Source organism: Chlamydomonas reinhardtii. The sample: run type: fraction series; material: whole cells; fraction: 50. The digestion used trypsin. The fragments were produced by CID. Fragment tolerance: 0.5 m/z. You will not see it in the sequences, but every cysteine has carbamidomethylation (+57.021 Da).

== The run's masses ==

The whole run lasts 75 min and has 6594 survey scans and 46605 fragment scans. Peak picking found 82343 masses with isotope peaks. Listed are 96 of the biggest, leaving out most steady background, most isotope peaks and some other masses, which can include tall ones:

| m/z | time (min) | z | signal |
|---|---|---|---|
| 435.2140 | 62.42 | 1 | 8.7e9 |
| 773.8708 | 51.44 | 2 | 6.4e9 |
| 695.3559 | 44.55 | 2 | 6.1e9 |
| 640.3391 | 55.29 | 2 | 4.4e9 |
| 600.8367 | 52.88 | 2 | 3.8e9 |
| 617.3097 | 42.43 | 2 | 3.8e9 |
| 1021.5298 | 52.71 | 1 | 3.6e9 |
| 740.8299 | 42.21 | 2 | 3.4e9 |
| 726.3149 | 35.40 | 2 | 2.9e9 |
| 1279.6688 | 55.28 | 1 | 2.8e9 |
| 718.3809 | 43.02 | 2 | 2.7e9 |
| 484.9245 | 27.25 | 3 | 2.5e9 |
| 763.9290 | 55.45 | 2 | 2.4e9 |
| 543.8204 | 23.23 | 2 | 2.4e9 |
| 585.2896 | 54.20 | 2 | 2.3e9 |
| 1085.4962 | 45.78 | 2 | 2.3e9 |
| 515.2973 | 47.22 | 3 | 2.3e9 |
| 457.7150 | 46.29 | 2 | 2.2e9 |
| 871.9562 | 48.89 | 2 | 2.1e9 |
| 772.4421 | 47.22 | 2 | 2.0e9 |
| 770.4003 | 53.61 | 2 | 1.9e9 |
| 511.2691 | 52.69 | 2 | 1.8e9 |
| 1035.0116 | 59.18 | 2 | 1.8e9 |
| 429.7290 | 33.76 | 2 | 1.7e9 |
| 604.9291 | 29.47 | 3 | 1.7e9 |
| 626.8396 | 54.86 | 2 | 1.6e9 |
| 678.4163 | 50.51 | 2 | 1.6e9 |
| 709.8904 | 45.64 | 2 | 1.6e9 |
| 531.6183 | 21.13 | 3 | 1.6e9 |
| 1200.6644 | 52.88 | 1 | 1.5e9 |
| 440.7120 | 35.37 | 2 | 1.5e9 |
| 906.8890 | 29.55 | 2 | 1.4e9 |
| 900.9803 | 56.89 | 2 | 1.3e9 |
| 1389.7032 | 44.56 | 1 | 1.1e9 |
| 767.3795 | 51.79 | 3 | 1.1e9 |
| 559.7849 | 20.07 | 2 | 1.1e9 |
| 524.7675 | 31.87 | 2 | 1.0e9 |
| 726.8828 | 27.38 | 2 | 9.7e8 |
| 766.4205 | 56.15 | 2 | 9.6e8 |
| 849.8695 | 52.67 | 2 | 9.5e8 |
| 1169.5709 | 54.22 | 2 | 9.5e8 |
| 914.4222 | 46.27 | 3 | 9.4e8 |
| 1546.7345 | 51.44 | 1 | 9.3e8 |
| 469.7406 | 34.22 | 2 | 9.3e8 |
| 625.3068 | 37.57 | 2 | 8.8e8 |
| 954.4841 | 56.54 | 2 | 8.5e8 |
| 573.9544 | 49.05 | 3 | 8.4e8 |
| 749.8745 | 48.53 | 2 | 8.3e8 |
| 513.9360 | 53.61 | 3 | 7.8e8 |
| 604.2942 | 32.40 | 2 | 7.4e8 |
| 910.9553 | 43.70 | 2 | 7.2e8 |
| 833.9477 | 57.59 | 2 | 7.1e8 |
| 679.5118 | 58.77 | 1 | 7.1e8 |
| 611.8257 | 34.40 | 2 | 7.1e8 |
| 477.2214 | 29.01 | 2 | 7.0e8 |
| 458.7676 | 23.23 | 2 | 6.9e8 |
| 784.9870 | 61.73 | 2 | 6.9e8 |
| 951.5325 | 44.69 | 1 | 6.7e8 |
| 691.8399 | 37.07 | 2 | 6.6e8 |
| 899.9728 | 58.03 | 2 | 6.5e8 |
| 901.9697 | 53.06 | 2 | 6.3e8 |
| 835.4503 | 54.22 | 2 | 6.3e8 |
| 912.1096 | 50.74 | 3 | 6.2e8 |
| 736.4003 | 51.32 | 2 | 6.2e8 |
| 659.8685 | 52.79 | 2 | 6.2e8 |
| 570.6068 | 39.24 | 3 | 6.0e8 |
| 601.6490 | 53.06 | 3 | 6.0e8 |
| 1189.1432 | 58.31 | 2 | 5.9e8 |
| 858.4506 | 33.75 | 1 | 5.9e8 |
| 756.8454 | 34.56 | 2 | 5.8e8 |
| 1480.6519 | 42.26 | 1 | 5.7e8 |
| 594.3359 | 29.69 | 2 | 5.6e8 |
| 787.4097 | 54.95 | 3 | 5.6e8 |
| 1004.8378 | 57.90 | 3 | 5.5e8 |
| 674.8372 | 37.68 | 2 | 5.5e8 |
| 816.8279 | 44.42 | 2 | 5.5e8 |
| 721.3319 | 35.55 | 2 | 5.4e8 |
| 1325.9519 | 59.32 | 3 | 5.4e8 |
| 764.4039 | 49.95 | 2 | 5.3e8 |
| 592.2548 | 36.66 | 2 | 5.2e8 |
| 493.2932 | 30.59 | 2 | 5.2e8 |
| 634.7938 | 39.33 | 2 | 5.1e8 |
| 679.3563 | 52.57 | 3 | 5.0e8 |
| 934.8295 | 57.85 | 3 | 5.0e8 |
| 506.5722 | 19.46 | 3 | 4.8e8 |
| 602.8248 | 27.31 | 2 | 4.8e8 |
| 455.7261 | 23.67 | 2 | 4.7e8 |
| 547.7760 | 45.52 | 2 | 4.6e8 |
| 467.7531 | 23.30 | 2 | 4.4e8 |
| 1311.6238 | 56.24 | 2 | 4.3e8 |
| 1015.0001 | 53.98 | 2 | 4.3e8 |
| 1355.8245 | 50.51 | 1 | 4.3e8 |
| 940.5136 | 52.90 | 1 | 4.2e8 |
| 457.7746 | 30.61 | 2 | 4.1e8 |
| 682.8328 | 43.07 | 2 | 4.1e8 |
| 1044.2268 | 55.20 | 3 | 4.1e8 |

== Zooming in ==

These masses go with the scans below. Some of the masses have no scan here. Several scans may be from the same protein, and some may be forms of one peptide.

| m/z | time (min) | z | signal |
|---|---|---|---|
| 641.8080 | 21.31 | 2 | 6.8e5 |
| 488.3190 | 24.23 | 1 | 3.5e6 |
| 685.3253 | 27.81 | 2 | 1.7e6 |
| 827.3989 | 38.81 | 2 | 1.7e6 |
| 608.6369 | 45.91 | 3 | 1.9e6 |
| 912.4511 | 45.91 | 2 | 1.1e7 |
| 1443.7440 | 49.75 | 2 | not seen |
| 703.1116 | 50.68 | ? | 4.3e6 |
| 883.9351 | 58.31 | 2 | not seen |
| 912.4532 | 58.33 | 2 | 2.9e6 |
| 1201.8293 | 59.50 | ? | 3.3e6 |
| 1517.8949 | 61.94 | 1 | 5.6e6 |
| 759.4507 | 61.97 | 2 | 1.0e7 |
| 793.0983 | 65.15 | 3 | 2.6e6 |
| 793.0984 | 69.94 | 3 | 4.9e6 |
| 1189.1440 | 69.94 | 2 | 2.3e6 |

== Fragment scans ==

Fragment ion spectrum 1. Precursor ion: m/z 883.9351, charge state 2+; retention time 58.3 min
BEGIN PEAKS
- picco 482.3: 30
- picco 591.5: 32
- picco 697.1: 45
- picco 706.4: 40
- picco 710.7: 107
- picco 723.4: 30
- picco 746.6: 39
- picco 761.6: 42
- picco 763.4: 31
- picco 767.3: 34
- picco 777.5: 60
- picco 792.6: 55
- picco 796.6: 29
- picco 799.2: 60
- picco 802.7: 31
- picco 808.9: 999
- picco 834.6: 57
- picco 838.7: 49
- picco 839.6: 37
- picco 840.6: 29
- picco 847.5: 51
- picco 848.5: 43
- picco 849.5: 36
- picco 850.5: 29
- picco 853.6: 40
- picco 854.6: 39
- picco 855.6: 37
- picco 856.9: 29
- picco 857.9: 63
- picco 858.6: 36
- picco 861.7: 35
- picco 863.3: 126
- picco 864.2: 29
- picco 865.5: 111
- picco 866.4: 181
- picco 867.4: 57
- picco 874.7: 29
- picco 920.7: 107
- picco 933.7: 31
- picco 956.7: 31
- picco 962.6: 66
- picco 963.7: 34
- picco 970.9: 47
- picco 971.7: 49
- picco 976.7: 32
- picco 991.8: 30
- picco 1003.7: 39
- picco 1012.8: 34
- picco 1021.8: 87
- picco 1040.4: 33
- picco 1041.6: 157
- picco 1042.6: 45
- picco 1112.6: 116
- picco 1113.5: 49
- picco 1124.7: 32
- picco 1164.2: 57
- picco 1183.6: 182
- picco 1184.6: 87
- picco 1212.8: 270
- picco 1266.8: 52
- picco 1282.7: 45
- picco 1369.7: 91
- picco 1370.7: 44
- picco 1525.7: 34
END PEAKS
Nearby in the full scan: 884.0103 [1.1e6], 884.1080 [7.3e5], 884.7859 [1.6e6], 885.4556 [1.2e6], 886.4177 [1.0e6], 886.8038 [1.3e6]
Call: LQGVSVAAYTADAAAACK (0.80) or other (0.20)
Source protein: Fe-assimilating protein 1 (h43, Q9LD42), if the peptide is right
Annotation: {"y6": 591.5, "y7": 706.4, "y16++": 763.4, "y8": 777.5, "a10": 962.6, "y10": 1041.6, "y10 isotope": 1042.6, "y11": 1112.6, "y11 isotope": 1113.5, "y12": 1183.6, "y12 isotope": 1184.6, "y13": 1282.7, "y14": 1369.7, "y14 isotope": 1370.7, "y16": 1525.7}

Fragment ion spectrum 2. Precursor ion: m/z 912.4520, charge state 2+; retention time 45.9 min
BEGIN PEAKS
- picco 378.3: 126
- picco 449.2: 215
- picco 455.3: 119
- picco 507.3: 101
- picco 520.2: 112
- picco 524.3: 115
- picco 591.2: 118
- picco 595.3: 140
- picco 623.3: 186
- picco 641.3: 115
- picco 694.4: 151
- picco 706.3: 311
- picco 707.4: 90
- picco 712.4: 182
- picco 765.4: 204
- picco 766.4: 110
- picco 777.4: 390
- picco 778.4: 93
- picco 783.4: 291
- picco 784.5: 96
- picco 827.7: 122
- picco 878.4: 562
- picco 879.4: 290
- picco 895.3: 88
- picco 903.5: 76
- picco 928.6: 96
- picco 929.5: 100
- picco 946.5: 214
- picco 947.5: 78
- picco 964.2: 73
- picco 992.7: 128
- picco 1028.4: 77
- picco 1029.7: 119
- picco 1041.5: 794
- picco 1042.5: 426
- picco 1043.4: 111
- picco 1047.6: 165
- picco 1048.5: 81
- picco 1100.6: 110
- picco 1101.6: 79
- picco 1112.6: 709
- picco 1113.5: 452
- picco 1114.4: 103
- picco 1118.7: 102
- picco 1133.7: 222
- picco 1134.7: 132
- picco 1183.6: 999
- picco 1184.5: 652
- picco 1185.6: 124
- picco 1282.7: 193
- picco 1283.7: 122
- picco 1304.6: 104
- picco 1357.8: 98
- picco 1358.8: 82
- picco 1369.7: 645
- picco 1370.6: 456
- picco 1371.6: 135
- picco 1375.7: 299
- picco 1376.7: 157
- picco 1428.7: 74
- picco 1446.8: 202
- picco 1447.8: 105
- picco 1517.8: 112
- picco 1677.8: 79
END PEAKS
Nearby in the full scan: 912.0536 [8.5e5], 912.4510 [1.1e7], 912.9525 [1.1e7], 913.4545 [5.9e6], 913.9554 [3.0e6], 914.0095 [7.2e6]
Call: GLQGVSVAAYTADAAAACK (0.99)
Source protein: Fe-assimilating protein 1 (h43, Q9LD42)
Annotation: {"y3": 378.3, "y4": 449.2, "b5": 455.3, "y5": 520.2, "b6-H2O": 524.3, "y6": 591.2, "b7-H2O": 623.3, "b7": 641.3, "b8-H2O": 694.4, "y7": 706.3, "y7 isotope": 707.4, "b8": 712.4, "b9-H2O": 765.4, "y8": 777.4, "y8 isotope": 778.4, "b9": 783.4, "b9 isotope": 784.5, "y17++": 827.7, "y9": 878.4, "y9 isotope": 879.4, "p-H2O++": 903.5, "b10-H2O": 928.6, "b10-NH3": 929.5, "b10": 946.5, "b10 isotope": 947.5, "y10": 1041.5, "y10 isotope": 1042.5, "b11": 1047.6, "b11 isotope": 1048.5, "b12-H2O": 1100.6, "y11": 1112.6, "y11 isotope": 1113.5, "b12": 1118.7, "y12": 1183.6, "y12 isotope": 1184.5, "y13": 1282.7, "y13 isotope": 1283.7, "b14": 1304.6, "b15-H2O": 1357.8, "b15-H2O isotope": 1358.8, "y14": 1369.7, "y14 isotope": 1370.6, "b15": 1375.7, "b15 isotope": 1376.7, "b16-H2O": 1428.7, "b16": 1446.8, "b16 isotope": 1447.8, "b17": 1517.8, "b18": 1677.8}

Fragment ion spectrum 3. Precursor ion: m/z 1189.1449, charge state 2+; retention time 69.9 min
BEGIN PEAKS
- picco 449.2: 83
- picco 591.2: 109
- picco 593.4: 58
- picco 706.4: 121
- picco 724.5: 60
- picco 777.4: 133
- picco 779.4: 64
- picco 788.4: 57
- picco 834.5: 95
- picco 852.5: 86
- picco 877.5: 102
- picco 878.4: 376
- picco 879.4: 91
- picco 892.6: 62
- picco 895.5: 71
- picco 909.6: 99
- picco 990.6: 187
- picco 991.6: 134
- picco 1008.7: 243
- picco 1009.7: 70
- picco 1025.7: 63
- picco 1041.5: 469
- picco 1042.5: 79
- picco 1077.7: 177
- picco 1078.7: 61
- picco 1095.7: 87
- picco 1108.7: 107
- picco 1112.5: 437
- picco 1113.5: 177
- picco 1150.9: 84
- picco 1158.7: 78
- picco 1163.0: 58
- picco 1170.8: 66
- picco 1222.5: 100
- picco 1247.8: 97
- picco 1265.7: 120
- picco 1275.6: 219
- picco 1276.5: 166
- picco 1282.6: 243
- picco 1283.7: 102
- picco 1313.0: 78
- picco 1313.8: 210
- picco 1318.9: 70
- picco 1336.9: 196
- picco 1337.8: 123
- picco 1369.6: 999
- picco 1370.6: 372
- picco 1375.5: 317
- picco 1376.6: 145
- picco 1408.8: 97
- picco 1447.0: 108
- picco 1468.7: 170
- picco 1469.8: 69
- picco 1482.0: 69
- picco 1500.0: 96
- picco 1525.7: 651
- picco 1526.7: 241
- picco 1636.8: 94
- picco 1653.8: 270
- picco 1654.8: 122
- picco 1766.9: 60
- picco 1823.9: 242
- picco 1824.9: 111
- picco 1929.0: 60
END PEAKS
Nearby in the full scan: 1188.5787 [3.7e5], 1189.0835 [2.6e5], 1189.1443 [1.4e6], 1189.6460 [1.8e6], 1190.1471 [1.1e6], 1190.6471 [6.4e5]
Relative to scan 2, the neutral mass is about 553.39 Da heavier. The peaks in common include that scan's y6, y7, y8, y9, y10, y11, y13 and y14. Moved by the same mass: that scan's b5 to 1008.7 (b10 here), b8 to 1265.7 (b13 here), b9 to 1336.9 (b14 here), b10 to 1500.0 (b15 here), b15 to 1929.0 (b20 here).
Call: LLTLLGLQGVSVAAYTADAAAACK (0.99)
Source protein: Fe-assimilating protein 1 (h43, Q9LD42)
Annotation: {"y4": 449.2, "y6": 591.2, "b6-H2O": 593.4, "y7": 706.4, "b7": 724.5, "y8": 777.4, "b8-H2O": 834.5, "b8": 852.5, "y9": 878.4, "y9 isotope": 879.4, "b9-NH3": 892.6, "b9": 909.6, "b10-H2O": 990.6, "b10": 1008.7, "b10 isotope": 1009.7, "y21++": 1025.7, "y10": 1041.5, "y10 isotope": 1042.5, "b11-H2O": 1077.7, "b11": 1095.7, "y11": 1112.5, "y11 isotope": 1113.5, "b13-H2O": 1247.8, "b13": 1265.7, "y13": 1282.6, "y13 isotope": 1283.7, "b14-H2O": 1318.9, "b14": 1336.9, "b14 isotope": 1337.8, "y14": 1369.6, "y14 isotope": 1370.6, "y15": 1468.7, "y15 isotope": 1469.8, "b15-H2O": 1482.0, "b15": 1500.0, "y16": 1525.7, "y16 isotope": 1526.7, "y17-NH3": 1636.8, "y17": 1653.8, "y17 isotope": 1654.8, "y18": 1766.9, "y19": 1823.9, "y19 isotope": 1824.9, "b20": 1929.0}

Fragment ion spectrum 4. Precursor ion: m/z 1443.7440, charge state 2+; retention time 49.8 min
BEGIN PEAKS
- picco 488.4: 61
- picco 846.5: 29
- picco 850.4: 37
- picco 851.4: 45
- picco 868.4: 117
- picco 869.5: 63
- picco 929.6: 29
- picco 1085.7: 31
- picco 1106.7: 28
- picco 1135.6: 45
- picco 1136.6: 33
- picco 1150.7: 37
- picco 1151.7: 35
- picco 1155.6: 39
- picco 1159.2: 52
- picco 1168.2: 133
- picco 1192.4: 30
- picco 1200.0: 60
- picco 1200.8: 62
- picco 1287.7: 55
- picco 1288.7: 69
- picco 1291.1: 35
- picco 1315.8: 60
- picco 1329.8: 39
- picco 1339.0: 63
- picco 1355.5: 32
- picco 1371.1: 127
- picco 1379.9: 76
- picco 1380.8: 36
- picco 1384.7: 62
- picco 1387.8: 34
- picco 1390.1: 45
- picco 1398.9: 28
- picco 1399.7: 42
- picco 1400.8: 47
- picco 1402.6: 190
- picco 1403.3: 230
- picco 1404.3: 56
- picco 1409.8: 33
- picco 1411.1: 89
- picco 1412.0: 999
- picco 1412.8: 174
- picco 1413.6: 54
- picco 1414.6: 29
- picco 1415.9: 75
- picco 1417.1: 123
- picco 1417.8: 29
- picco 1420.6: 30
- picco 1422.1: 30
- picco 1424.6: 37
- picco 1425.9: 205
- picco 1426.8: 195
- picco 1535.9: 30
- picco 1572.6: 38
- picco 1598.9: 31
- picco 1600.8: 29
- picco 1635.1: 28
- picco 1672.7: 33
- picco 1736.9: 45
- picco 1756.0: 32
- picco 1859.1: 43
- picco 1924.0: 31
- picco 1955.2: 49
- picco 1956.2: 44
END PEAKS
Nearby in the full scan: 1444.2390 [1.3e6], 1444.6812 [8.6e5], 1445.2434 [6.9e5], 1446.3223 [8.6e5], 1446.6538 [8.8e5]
Call: RPAAEVEDAKTM[+15.9949]IAVHWAYLEPMLK as its M+1 isotope (0.45) or other (0.55)
Source protein: Fe-assimilating protein 1 (h43, Q9LD42), if the peptide is right
Annotation: {"y4": 488.4, "b8-H2O": 850.4, "b8-NH3": 851.4, "b8": 868.4, "b8 isotope": 869.5, "y10": 1287.7, "b12": 1315.8, "a13": 1400.8, "b15": 1598.9}

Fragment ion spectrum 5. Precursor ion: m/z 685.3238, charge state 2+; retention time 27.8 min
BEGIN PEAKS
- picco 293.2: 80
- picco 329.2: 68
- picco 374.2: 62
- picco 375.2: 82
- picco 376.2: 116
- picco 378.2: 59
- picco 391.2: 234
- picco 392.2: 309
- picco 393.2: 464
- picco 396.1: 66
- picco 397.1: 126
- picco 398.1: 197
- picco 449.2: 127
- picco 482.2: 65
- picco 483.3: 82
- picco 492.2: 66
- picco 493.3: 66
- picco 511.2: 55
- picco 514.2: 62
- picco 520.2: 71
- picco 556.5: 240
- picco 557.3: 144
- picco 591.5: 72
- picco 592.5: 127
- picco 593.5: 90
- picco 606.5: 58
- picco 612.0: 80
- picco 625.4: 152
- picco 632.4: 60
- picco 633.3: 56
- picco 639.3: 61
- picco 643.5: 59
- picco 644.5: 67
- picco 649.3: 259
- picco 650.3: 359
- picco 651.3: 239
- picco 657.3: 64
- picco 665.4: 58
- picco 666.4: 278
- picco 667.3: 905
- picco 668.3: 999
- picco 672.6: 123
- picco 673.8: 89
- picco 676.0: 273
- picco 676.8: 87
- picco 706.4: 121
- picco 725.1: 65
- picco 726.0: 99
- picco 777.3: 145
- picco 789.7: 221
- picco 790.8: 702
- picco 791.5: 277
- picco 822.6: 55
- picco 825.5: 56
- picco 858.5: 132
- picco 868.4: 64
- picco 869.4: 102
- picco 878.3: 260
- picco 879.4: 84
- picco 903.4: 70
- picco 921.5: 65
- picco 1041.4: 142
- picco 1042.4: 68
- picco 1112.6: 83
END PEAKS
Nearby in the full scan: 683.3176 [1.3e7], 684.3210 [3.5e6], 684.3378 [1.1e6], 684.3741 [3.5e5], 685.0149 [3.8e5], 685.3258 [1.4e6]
Relative to scan 2, the neutral mass is about 454.26 Da lighter. The peaks in common include scan 2's y4, y5, y6, y7, y8, y9, y10 and y11. Moved by the same mass: that scan's b9 to 329.2 (b4 here), b10 to 492.2 (b5 here), b15 to 921.5 (b10 here).
Call: SVAAYTADAAAACK (0.99)
Source protein: Fe-assimilating protein 1 (h43, Q9LD42)
Annotation: {"b4": 329.2, "y3": 378.2, "y4": 449.2, "b5": 492.2, "y5": 520.2, "y6": 591.5, "y12++": 592.5, "y7": 706.4, "y8": 777.3, "y9": 878.3, "y9 isotope": 879.4, "b10-H2O": 903.4, "b10": 921.5, "y10": 1041.4, "y10 isotope": 1042.4, "y11": 1112.6}

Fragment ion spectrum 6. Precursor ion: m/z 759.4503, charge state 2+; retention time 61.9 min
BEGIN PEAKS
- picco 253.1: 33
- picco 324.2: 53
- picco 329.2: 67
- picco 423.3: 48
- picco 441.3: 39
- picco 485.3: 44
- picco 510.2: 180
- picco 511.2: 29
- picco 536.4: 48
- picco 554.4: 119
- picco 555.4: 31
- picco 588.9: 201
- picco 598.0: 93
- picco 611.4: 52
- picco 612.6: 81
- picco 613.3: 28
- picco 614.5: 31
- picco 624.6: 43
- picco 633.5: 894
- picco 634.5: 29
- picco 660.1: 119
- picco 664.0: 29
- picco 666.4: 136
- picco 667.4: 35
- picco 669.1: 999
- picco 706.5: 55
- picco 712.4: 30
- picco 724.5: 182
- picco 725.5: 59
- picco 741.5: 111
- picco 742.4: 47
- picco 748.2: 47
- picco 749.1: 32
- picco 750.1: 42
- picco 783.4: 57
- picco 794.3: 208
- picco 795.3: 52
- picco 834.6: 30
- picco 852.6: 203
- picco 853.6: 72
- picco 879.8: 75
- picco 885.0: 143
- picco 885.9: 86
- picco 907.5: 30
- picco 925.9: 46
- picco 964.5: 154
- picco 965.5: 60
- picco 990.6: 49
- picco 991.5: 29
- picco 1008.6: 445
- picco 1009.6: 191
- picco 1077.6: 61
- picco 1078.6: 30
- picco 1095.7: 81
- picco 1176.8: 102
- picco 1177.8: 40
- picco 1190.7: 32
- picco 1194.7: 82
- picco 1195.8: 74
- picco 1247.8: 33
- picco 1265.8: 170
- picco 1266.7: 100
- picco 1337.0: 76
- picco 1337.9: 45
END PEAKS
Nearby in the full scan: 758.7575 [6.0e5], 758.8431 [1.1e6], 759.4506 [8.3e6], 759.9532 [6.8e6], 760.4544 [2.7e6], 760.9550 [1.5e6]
Compared with scan 3, this peptide measures about 859.39 Da lighter. The peaks in common include that scan's b7, b8, b10, b11, b13 and b14. Shifted by that mass: that scan's y11 to 253.1 (y2 here), y14 to 510.2 (y5 here), y16 to 666.4 (y7 here), y17 to 794.3 (y8 here), y18 to 907.5 (y9 here).
Call: LLTLLGLQGVSVAAY (0.99)
Source protein: Fe-assimilating protein 1 (h43, Q9LD42)
Annotation: {"y2": 253.1, "y3": 324.2, "b4": 441.3, "y5": 510.2, "y5 isotope": 511.2, "b5-H2O": 536.4, "b5": 554.4, "b5 isotope": 555.4, "b6": 611.4, "y7": 666.4, "y7 isotope": 667.4, "b7-H2O": 706.5, "b7": 724.5, "b7 isotope": 725.5, "y8": 794.3, "y8 isotope": 795.3, "b8-H2O": 834.6, "b8": 852.6, "b8 isotope": 853.6, "y9": 907.5, "y10": 964.5, "y10 isotope": 965.5, "b10-H2O": 990.6, "b10": 1008.6, "b10 isotope": 1009.6, "b11": 1095.7, "b12-H2O": 1176.8, "y12": 1190.7, "b12": 1194.7, "b12 isotope": 1195.8, "b13-H2O": 1247.8, "b13": 1265.8, "b13 isotope": 1266.7, "b14": 1337.0, "b14 isotope": 1337.9}

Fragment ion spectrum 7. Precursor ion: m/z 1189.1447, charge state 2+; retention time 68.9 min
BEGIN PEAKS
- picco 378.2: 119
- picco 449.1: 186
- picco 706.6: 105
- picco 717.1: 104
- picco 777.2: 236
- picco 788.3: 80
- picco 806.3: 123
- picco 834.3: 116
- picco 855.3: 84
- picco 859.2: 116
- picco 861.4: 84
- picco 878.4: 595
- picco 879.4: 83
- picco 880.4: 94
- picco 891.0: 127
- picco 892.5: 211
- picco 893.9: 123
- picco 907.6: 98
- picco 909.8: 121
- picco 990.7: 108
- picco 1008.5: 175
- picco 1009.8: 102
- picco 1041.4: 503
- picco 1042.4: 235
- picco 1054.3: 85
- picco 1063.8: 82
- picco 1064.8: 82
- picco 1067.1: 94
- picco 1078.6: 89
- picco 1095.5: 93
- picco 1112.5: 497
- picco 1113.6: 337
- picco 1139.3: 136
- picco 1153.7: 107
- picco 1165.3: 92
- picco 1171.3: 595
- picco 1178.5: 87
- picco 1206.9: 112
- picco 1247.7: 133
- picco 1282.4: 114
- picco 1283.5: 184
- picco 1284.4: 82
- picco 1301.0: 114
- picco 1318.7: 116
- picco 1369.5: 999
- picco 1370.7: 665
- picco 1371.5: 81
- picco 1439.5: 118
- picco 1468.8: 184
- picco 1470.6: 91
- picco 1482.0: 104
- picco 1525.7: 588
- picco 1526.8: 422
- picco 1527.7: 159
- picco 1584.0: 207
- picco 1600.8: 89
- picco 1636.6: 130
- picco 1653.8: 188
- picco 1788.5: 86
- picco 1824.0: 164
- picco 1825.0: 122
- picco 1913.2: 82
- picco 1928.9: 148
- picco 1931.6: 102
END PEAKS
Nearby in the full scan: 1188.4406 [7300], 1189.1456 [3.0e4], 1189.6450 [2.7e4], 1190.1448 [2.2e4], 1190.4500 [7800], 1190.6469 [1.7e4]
The same precursor as scan 3. Shared peaks include scan 3's y10, y11, y13, y14, y15, y16, y17 and y19.
Call: LLTLLGLQGVSVAAYTADAAAACK (0.99)
Source protein: Fe-assimilating protein 1 (h43, Q9LD42)
Annotation: {"y3": 378.2, "y4": 449.1, "b7-H2O or y7": 706.6, "y8": 777.2, "b8-H2O": 834.3, "y9-NH3": 861.4, "y9": 878.4, "y9 isotope": 879.4, "b9-NH3": 892.5, "b9": 909.8, "b10-H2O": 990.7, "b10": 1008.5, "y10": 1041.4, "y10 isotope": 1042.4, "b11-NH3": 1078.6, "b11 or y11-NH3": 1095.5, "y11": 1112.5, "y11 isotope": 1113.6, "b13-H2O": 1247.7, "y13": 1282.4, "b14-H2O": 1318.7, "y14": 1369.5, "y14 isotope": 1370.7, "y15": 1468.8, "y16": 1525.7, "y16 isotope": 1526.8, "b16-NH3": 1584.0, "b16": 1600.8, "y17": 1653.8, "y19": 1824.0, "y19 isotope": 1825.0, "b20": 1928.9}

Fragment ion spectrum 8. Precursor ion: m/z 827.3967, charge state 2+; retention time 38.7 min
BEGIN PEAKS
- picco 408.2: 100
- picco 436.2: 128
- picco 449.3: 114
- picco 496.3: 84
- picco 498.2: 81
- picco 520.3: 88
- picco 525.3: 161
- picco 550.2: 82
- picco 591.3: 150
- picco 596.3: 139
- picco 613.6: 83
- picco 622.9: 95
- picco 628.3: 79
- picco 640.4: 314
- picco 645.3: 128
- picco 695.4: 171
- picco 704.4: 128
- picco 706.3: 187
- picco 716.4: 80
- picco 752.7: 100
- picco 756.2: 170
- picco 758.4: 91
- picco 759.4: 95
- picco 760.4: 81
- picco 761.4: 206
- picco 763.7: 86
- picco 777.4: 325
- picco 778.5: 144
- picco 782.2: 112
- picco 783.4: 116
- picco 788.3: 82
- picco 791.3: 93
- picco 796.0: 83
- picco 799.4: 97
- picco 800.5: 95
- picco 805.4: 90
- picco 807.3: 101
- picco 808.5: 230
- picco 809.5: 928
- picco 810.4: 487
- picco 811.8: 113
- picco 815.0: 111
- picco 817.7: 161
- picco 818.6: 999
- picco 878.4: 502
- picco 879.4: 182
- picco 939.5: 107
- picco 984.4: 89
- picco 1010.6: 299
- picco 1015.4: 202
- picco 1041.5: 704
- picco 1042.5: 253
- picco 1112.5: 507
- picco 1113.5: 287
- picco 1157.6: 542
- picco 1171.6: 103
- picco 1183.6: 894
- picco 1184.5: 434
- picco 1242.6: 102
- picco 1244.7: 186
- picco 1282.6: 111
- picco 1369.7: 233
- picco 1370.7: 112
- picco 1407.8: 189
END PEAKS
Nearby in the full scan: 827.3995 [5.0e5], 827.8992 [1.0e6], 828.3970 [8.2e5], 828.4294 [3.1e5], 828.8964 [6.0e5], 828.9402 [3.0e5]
Against scan 2, this peptide measures about 170.11 Da lighter. Recurring here: scan 2's y7, y8, y9, y10, y11, y12, y13 and y14.
Call: QGVSVAAYTADAAAACK (0.99)
Source protein: Fe-assimilating protein 1 (h43, Q9LD42)
Annotation: {"y4": 449.3, "y5": 520.3, "b6-NH3": 525.3, "y6": 591.3, "b7-NH3": 596.3, "y7": 706.3, "b8-H2O": 758.4, "b8-NH3 or y8-H2O": 759.4, "y16++": 763.7, "y8": 777.4, "y8 isotope": 778.5, "p-H2O++": 818.6, "y9": 878.4, "y9 isotope": 879.4, "y10": 1041.5, "y10 isotope": 1042.5, "y11": 1112.5, "y11 isotope": 1113.5, "y12": 1183.6, "y12 isotope": 1184.5, "y13": 1282.6, "y14": 1369.7, "y14 isotope": 1370.7}

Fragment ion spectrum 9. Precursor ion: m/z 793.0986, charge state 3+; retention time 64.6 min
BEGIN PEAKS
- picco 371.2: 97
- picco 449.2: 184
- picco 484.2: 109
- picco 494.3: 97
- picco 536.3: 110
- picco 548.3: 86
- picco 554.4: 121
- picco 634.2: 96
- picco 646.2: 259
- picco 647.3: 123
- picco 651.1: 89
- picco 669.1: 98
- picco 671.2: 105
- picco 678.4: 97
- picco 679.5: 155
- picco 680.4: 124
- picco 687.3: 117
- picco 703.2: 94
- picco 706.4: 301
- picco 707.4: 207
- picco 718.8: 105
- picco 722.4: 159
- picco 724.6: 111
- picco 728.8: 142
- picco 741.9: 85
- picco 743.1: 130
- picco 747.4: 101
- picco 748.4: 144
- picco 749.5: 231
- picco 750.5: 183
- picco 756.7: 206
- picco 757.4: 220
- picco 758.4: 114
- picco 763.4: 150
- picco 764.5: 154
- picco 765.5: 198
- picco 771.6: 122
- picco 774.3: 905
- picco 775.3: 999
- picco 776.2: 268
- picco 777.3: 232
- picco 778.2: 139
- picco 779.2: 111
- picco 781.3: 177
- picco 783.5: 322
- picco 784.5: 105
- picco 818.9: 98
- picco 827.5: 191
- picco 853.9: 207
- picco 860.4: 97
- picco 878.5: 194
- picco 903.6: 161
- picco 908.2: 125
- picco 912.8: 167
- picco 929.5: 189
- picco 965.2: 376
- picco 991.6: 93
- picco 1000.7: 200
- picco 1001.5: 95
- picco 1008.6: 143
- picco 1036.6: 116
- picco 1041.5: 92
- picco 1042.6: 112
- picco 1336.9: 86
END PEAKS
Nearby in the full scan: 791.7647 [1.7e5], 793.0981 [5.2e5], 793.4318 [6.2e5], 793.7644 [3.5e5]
The same neutral mass as scan 7, at another charge, but 4 min earlier. Recurring here: that scan's b10, y4, y9 and y10.
Call: LLTLLGLQGVSVAAYTADAAAACK (0.90)
Source protein: Fe-assimilating protein 1 (h43, Q9LD42)
Annotation: {"y4": 449.2, "b5-H2O": 536.3, "b5": 554.4, "b14++": 669.1, "y7": 706.4, "b7": 724.6, "y16++": 763.4, "y17++ or b17-H2O++": 827.5, "y9": 878.5, "y19++": 912.8, "b19++": 929.5, "b20++": 965.2, "b10-NH3 or b21-H2O++": 991.6, "b21++": 1000.7, "b10": 1008.6, "y10": 1041.5, "b14": 1336.9}

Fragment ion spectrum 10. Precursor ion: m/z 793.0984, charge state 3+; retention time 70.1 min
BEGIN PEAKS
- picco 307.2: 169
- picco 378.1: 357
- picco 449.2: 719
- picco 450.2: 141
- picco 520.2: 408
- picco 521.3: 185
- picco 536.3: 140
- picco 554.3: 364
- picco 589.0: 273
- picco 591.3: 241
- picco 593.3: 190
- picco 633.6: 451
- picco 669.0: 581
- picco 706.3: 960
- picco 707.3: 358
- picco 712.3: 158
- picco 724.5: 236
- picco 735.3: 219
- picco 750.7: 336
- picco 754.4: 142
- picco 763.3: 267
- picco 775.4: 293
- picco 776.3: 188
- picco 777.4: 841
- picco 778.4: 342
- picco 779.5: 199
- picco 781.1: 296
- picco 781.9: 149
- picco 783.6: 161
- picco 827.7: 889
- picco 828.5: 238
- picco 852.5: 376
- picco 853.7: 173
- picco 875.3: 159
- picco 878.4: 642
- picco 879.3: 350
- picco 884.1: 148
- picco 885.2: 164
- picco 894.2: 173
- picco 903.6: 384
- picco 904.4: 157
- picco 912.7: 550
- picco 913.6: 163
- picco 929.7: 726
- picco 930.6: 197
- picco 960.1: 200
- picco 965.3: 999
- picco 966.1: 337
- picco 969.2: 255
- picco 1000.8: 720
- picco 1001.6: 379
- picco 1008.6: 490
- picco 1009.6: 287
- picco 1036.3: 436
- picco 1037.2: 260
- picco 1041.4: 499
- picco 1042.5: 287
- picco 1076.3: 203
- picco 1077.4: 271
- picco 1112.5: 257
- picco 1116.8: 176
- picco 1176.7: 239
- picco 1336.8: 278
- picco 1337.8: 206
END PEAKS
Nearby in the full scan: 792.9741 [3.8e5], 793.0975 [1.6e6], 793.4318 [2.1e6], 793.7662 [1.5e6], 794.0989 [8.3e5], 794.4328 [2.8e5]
The same precursor as scan 9, but 5 min later. The peaks in common include that scan's b20++, b21++, y4, y7, y9, y10, y16++ and y19++.
Call: LLTLLGLQGVSVAAYTADAAAACK (0.99)
Source protein: Fe-assimilating protein 1 (h43, Q9LD42)
Annotation: {"y2": 307.2, "y3": 378.1, "y4": 449.2, "y4 isotope": 450.2, "y5": 520.2, "y5 isotope": 521.3, "b5-H2O": 536.3, "b5": 554.3, "b12-H2O++": 589.0, "y6": 591.3, "b6-H2O": 593.3, "b13++": 633.6, "b14++": 669.0, "y7": 706.3, "y7 isotope": 707.3, "b7": 724.5, "y15++": 735.3, "b15++": 750.7, "y16-H2O++": 754.4, "y16++": 763.3, "y8": 777.4, "y8 isotope": 778.4, "y17++ or b17-H2O++": 827.7, "b8": 852.5, "b8 isotope": 853.7, "y9": 878.4, "y9 isotope": 879.3, "y18++": 884.1, "b18++": 894.2, "y19++": 912.7, "b19++": 929.7, "y20-H2O++": 960.1, "b20++": 965.3, "y20++": 969.2, "b21++": 1000.8, "b10": 1008.6, "b10 isotope": 1009.6, "b22++": 1036.3, "y10": 1041.4, "y10 isotope": 1042.5, "y22++": 1076.3, "y11": 1112.5, "b12-H2O": 1176.7, "b14": 1336.8, "b14 isotope": 1337.8}

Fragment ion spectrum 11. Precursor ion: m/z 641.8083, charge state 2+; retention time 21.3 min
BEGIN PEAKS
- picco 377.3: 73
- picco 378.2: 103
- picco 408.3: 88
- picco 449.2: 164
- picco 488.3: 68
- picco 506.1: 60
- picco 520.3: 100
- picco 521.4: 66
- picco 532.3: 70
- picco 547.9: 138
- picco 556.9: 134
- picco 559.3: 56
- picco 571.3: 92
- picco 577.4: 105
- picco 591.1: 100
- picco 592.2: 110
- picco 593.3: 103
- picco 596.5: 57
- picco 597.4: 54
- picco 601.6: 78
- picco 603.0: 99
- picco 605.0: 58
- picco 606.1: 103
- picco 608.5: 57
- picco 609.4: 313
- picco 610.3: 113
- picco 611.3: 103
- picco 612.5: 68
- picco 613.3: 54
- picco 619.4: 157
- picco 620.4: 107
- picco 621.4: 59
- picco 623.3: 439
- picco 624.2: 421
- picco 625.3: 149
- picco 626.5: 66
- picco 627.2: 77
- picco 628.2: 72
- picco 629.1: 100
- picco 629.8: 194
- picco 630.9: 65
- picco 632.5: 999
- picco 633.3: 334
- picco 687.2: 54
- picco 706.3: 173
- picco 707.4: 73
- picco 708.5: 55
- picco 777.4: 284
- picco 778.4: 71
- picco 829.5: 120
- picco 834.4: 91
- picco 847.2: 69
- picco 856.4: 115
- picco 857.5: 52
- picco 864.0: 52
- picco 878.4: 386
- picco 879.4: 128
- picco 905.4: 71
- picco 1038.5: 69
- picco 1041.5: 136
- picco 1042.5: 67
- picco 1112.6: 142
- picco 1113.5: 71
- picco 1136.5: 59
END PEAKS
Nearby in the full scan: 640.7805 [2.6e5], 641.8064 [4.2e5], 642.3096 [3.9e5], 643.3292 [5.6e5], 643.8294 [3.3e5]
Against scan 5, this peptide measures about 87.03 Da lighter. Recurring here: that scan's y4, y5, y7, y8, y9, y10, y11 and y12++. Shifted by that mass: that scan's b10 to 834.4 (b9 here).
Call: VAAYTADAAAACK (0.99)
Source protein: Fe-assimilating protein 1 (h43, Q9LD42)
Annotation: {"a4": 377.3, "y3": 378.2, "y4": 449.2, "b5-H2O": 488.3, "b5": 506.1, "y5": 520.3, "y11-H2O++": 547.9, "y11++": 556.9, "b6-H2O": 559.3, "b6": 577.4, "y12++": 592.2, "p-H2O++": 632.5, "y7": 706.3, "y7 isotope": 707.4, "y8": 777.4, "y8 isotope": 778.4, "b9": 834.4, "y9": 878.4, "y9 isotope": 879.4, "b10": 905.4, "y10": 1041.5, "y10 isotope": 1042.5, "y11": 1112.6, "y11 isotope": 1113.5, "b12": 1136.5}

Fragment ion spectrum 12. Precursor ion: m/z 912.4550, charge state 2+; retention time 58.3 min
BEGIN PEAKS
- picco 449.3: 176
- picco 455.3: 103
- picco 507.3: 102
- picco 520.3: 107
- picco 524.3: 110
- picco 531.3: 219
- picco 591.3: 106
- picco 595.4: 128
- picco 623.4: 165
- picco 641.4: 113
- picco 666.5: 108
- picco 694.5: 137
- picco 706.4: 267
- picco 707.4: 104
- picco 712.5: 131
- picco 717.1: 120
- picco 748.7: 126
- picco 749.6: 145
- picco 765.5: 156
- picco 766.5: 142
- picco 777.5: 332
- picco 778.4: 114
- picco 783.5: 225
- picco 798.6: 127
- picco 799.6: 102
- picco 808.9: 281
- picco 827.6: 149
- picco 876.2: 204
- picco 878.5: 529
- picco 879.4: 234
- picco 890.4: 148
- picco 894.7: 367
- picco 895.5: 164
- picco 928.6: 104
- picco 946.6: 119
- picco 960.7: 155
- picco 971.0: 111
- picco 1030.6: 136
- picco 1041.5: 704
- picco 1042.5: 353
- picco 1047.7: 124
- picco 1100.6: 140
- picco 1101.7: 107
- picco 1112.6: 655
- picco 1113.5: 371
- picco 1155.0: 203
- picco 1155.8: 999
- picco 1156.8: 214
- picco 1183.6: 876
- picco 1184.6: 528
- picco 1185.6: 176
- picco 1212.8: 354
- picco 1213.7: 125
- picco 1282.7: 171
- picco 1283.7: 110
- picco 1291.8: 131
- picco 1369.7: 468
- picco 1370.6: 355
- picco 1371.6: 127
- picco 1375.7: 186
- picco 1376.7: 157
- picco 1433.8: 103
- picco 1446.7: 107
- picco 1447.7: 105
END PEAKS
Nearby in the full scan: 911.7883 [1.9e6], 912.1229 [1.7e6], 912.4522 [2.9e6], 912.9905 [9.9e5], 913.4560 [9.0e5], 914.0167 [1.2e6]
Same precursor as scan 2, but 12 min later. Recurring here: scan 2's y8, y9, y10, y11, y12, y13, y14 and y17++.
Call: GLQGVSVAAYTADAAAACK (0.99)
Source protein: Fe-assimilating protein 1 (h43, Q9LD42)
Annotation: {"y4": 449.3, "b5": 455.3, "y5": 520.3, "b6-H2O": 524.3, "y6": 591.3, "b7-H2O": 623.4, "b7": 641.4, "b8-H2O": 694.5, "y7": 706.4, "y7 isotope": 707.4, "b8": 712.5, "b9-H2O": 765.5, "y8": 777.5, "y8 isotope": 778.4, "b9": 783.5, "y17++": 827.6, "y9": 878.5, "y9 isotope": 879.4, "b10-H2O": 928.6, "b10": 946.6, "b11-NH3": 1030.6, "y10": 1041.5, "y10 isotope": 1042.5, "b11": 1047.7, "b12-H2O": 1100.6, "y11": 1112.6, "y11 isotope": 1113.5, "y12": 1183.6, "y12 isotope": 1184.6, "y13": 1282.7, "y13 isotope": 1283.7, "y14": 1369.7, "y14 isotope": 1370.6, "b15": 1375.7, "b15 isotope": 1376.7, "b16": 1446.7, "b16 isotope": 1447.7}

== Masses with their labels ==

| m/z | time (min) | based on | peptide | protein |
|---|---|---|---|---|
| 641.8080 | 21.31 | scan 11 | VAAYTADAAAACK | h43 |
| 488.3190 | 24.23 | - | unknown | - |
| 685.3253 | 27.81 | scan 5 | SVAAYTADAAAACK | h43 |
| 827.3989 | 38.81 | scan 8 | QGVSVAAYTADAAAACK | h43 |
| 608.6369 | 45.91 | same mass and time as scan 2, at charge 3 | GLQGVSVAAYTADAAAACK | h43 |
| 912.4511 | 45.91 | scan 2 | GLQGVSVAAYTADAAAACK | h43 |
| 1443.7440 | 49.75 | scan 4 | RPAAEVEDAKTM[+15.9949]IAVHWAYLEPMLK as its M+1 isotope (only a guess) | h43, if the peptide is right |
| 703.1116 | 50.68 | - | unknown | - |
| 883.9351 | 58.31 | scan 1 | LQGVSVAAYTADAAAACK (uncertain) | h43, if the peptide is right |
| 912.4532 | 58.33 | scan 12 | GLQGVSVAAYTADAAAACK | h43 |
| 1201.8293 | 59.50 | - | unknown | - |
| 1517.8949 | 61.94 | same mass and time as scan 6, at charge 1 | LLTLLGLQGVSVAAY | h43 |
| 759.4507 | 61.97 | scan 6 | LLTLLGLQGVSVAAY | h43 |
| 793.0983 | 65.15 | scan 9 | LLTLLGLQGVSVAAYTADAAAACK | h43 |
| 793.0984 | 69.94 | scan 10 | LLTLLGLQGVSVAAYTADAAAACK | h43 |
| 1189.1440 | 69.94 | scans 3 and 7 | LLTLLGLQGVSVAAYTADAAAACK | h43 |

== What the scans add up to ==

- Scans 2, 3, 5, 6, 7, 8, 9, 10, 11 and 12: 6 peptides of Fe-assimilating protein 1 (h43, Q9LD42). These scans cover residues 247-270 of its 362 residues. Scans 1 and 4 may belong here too.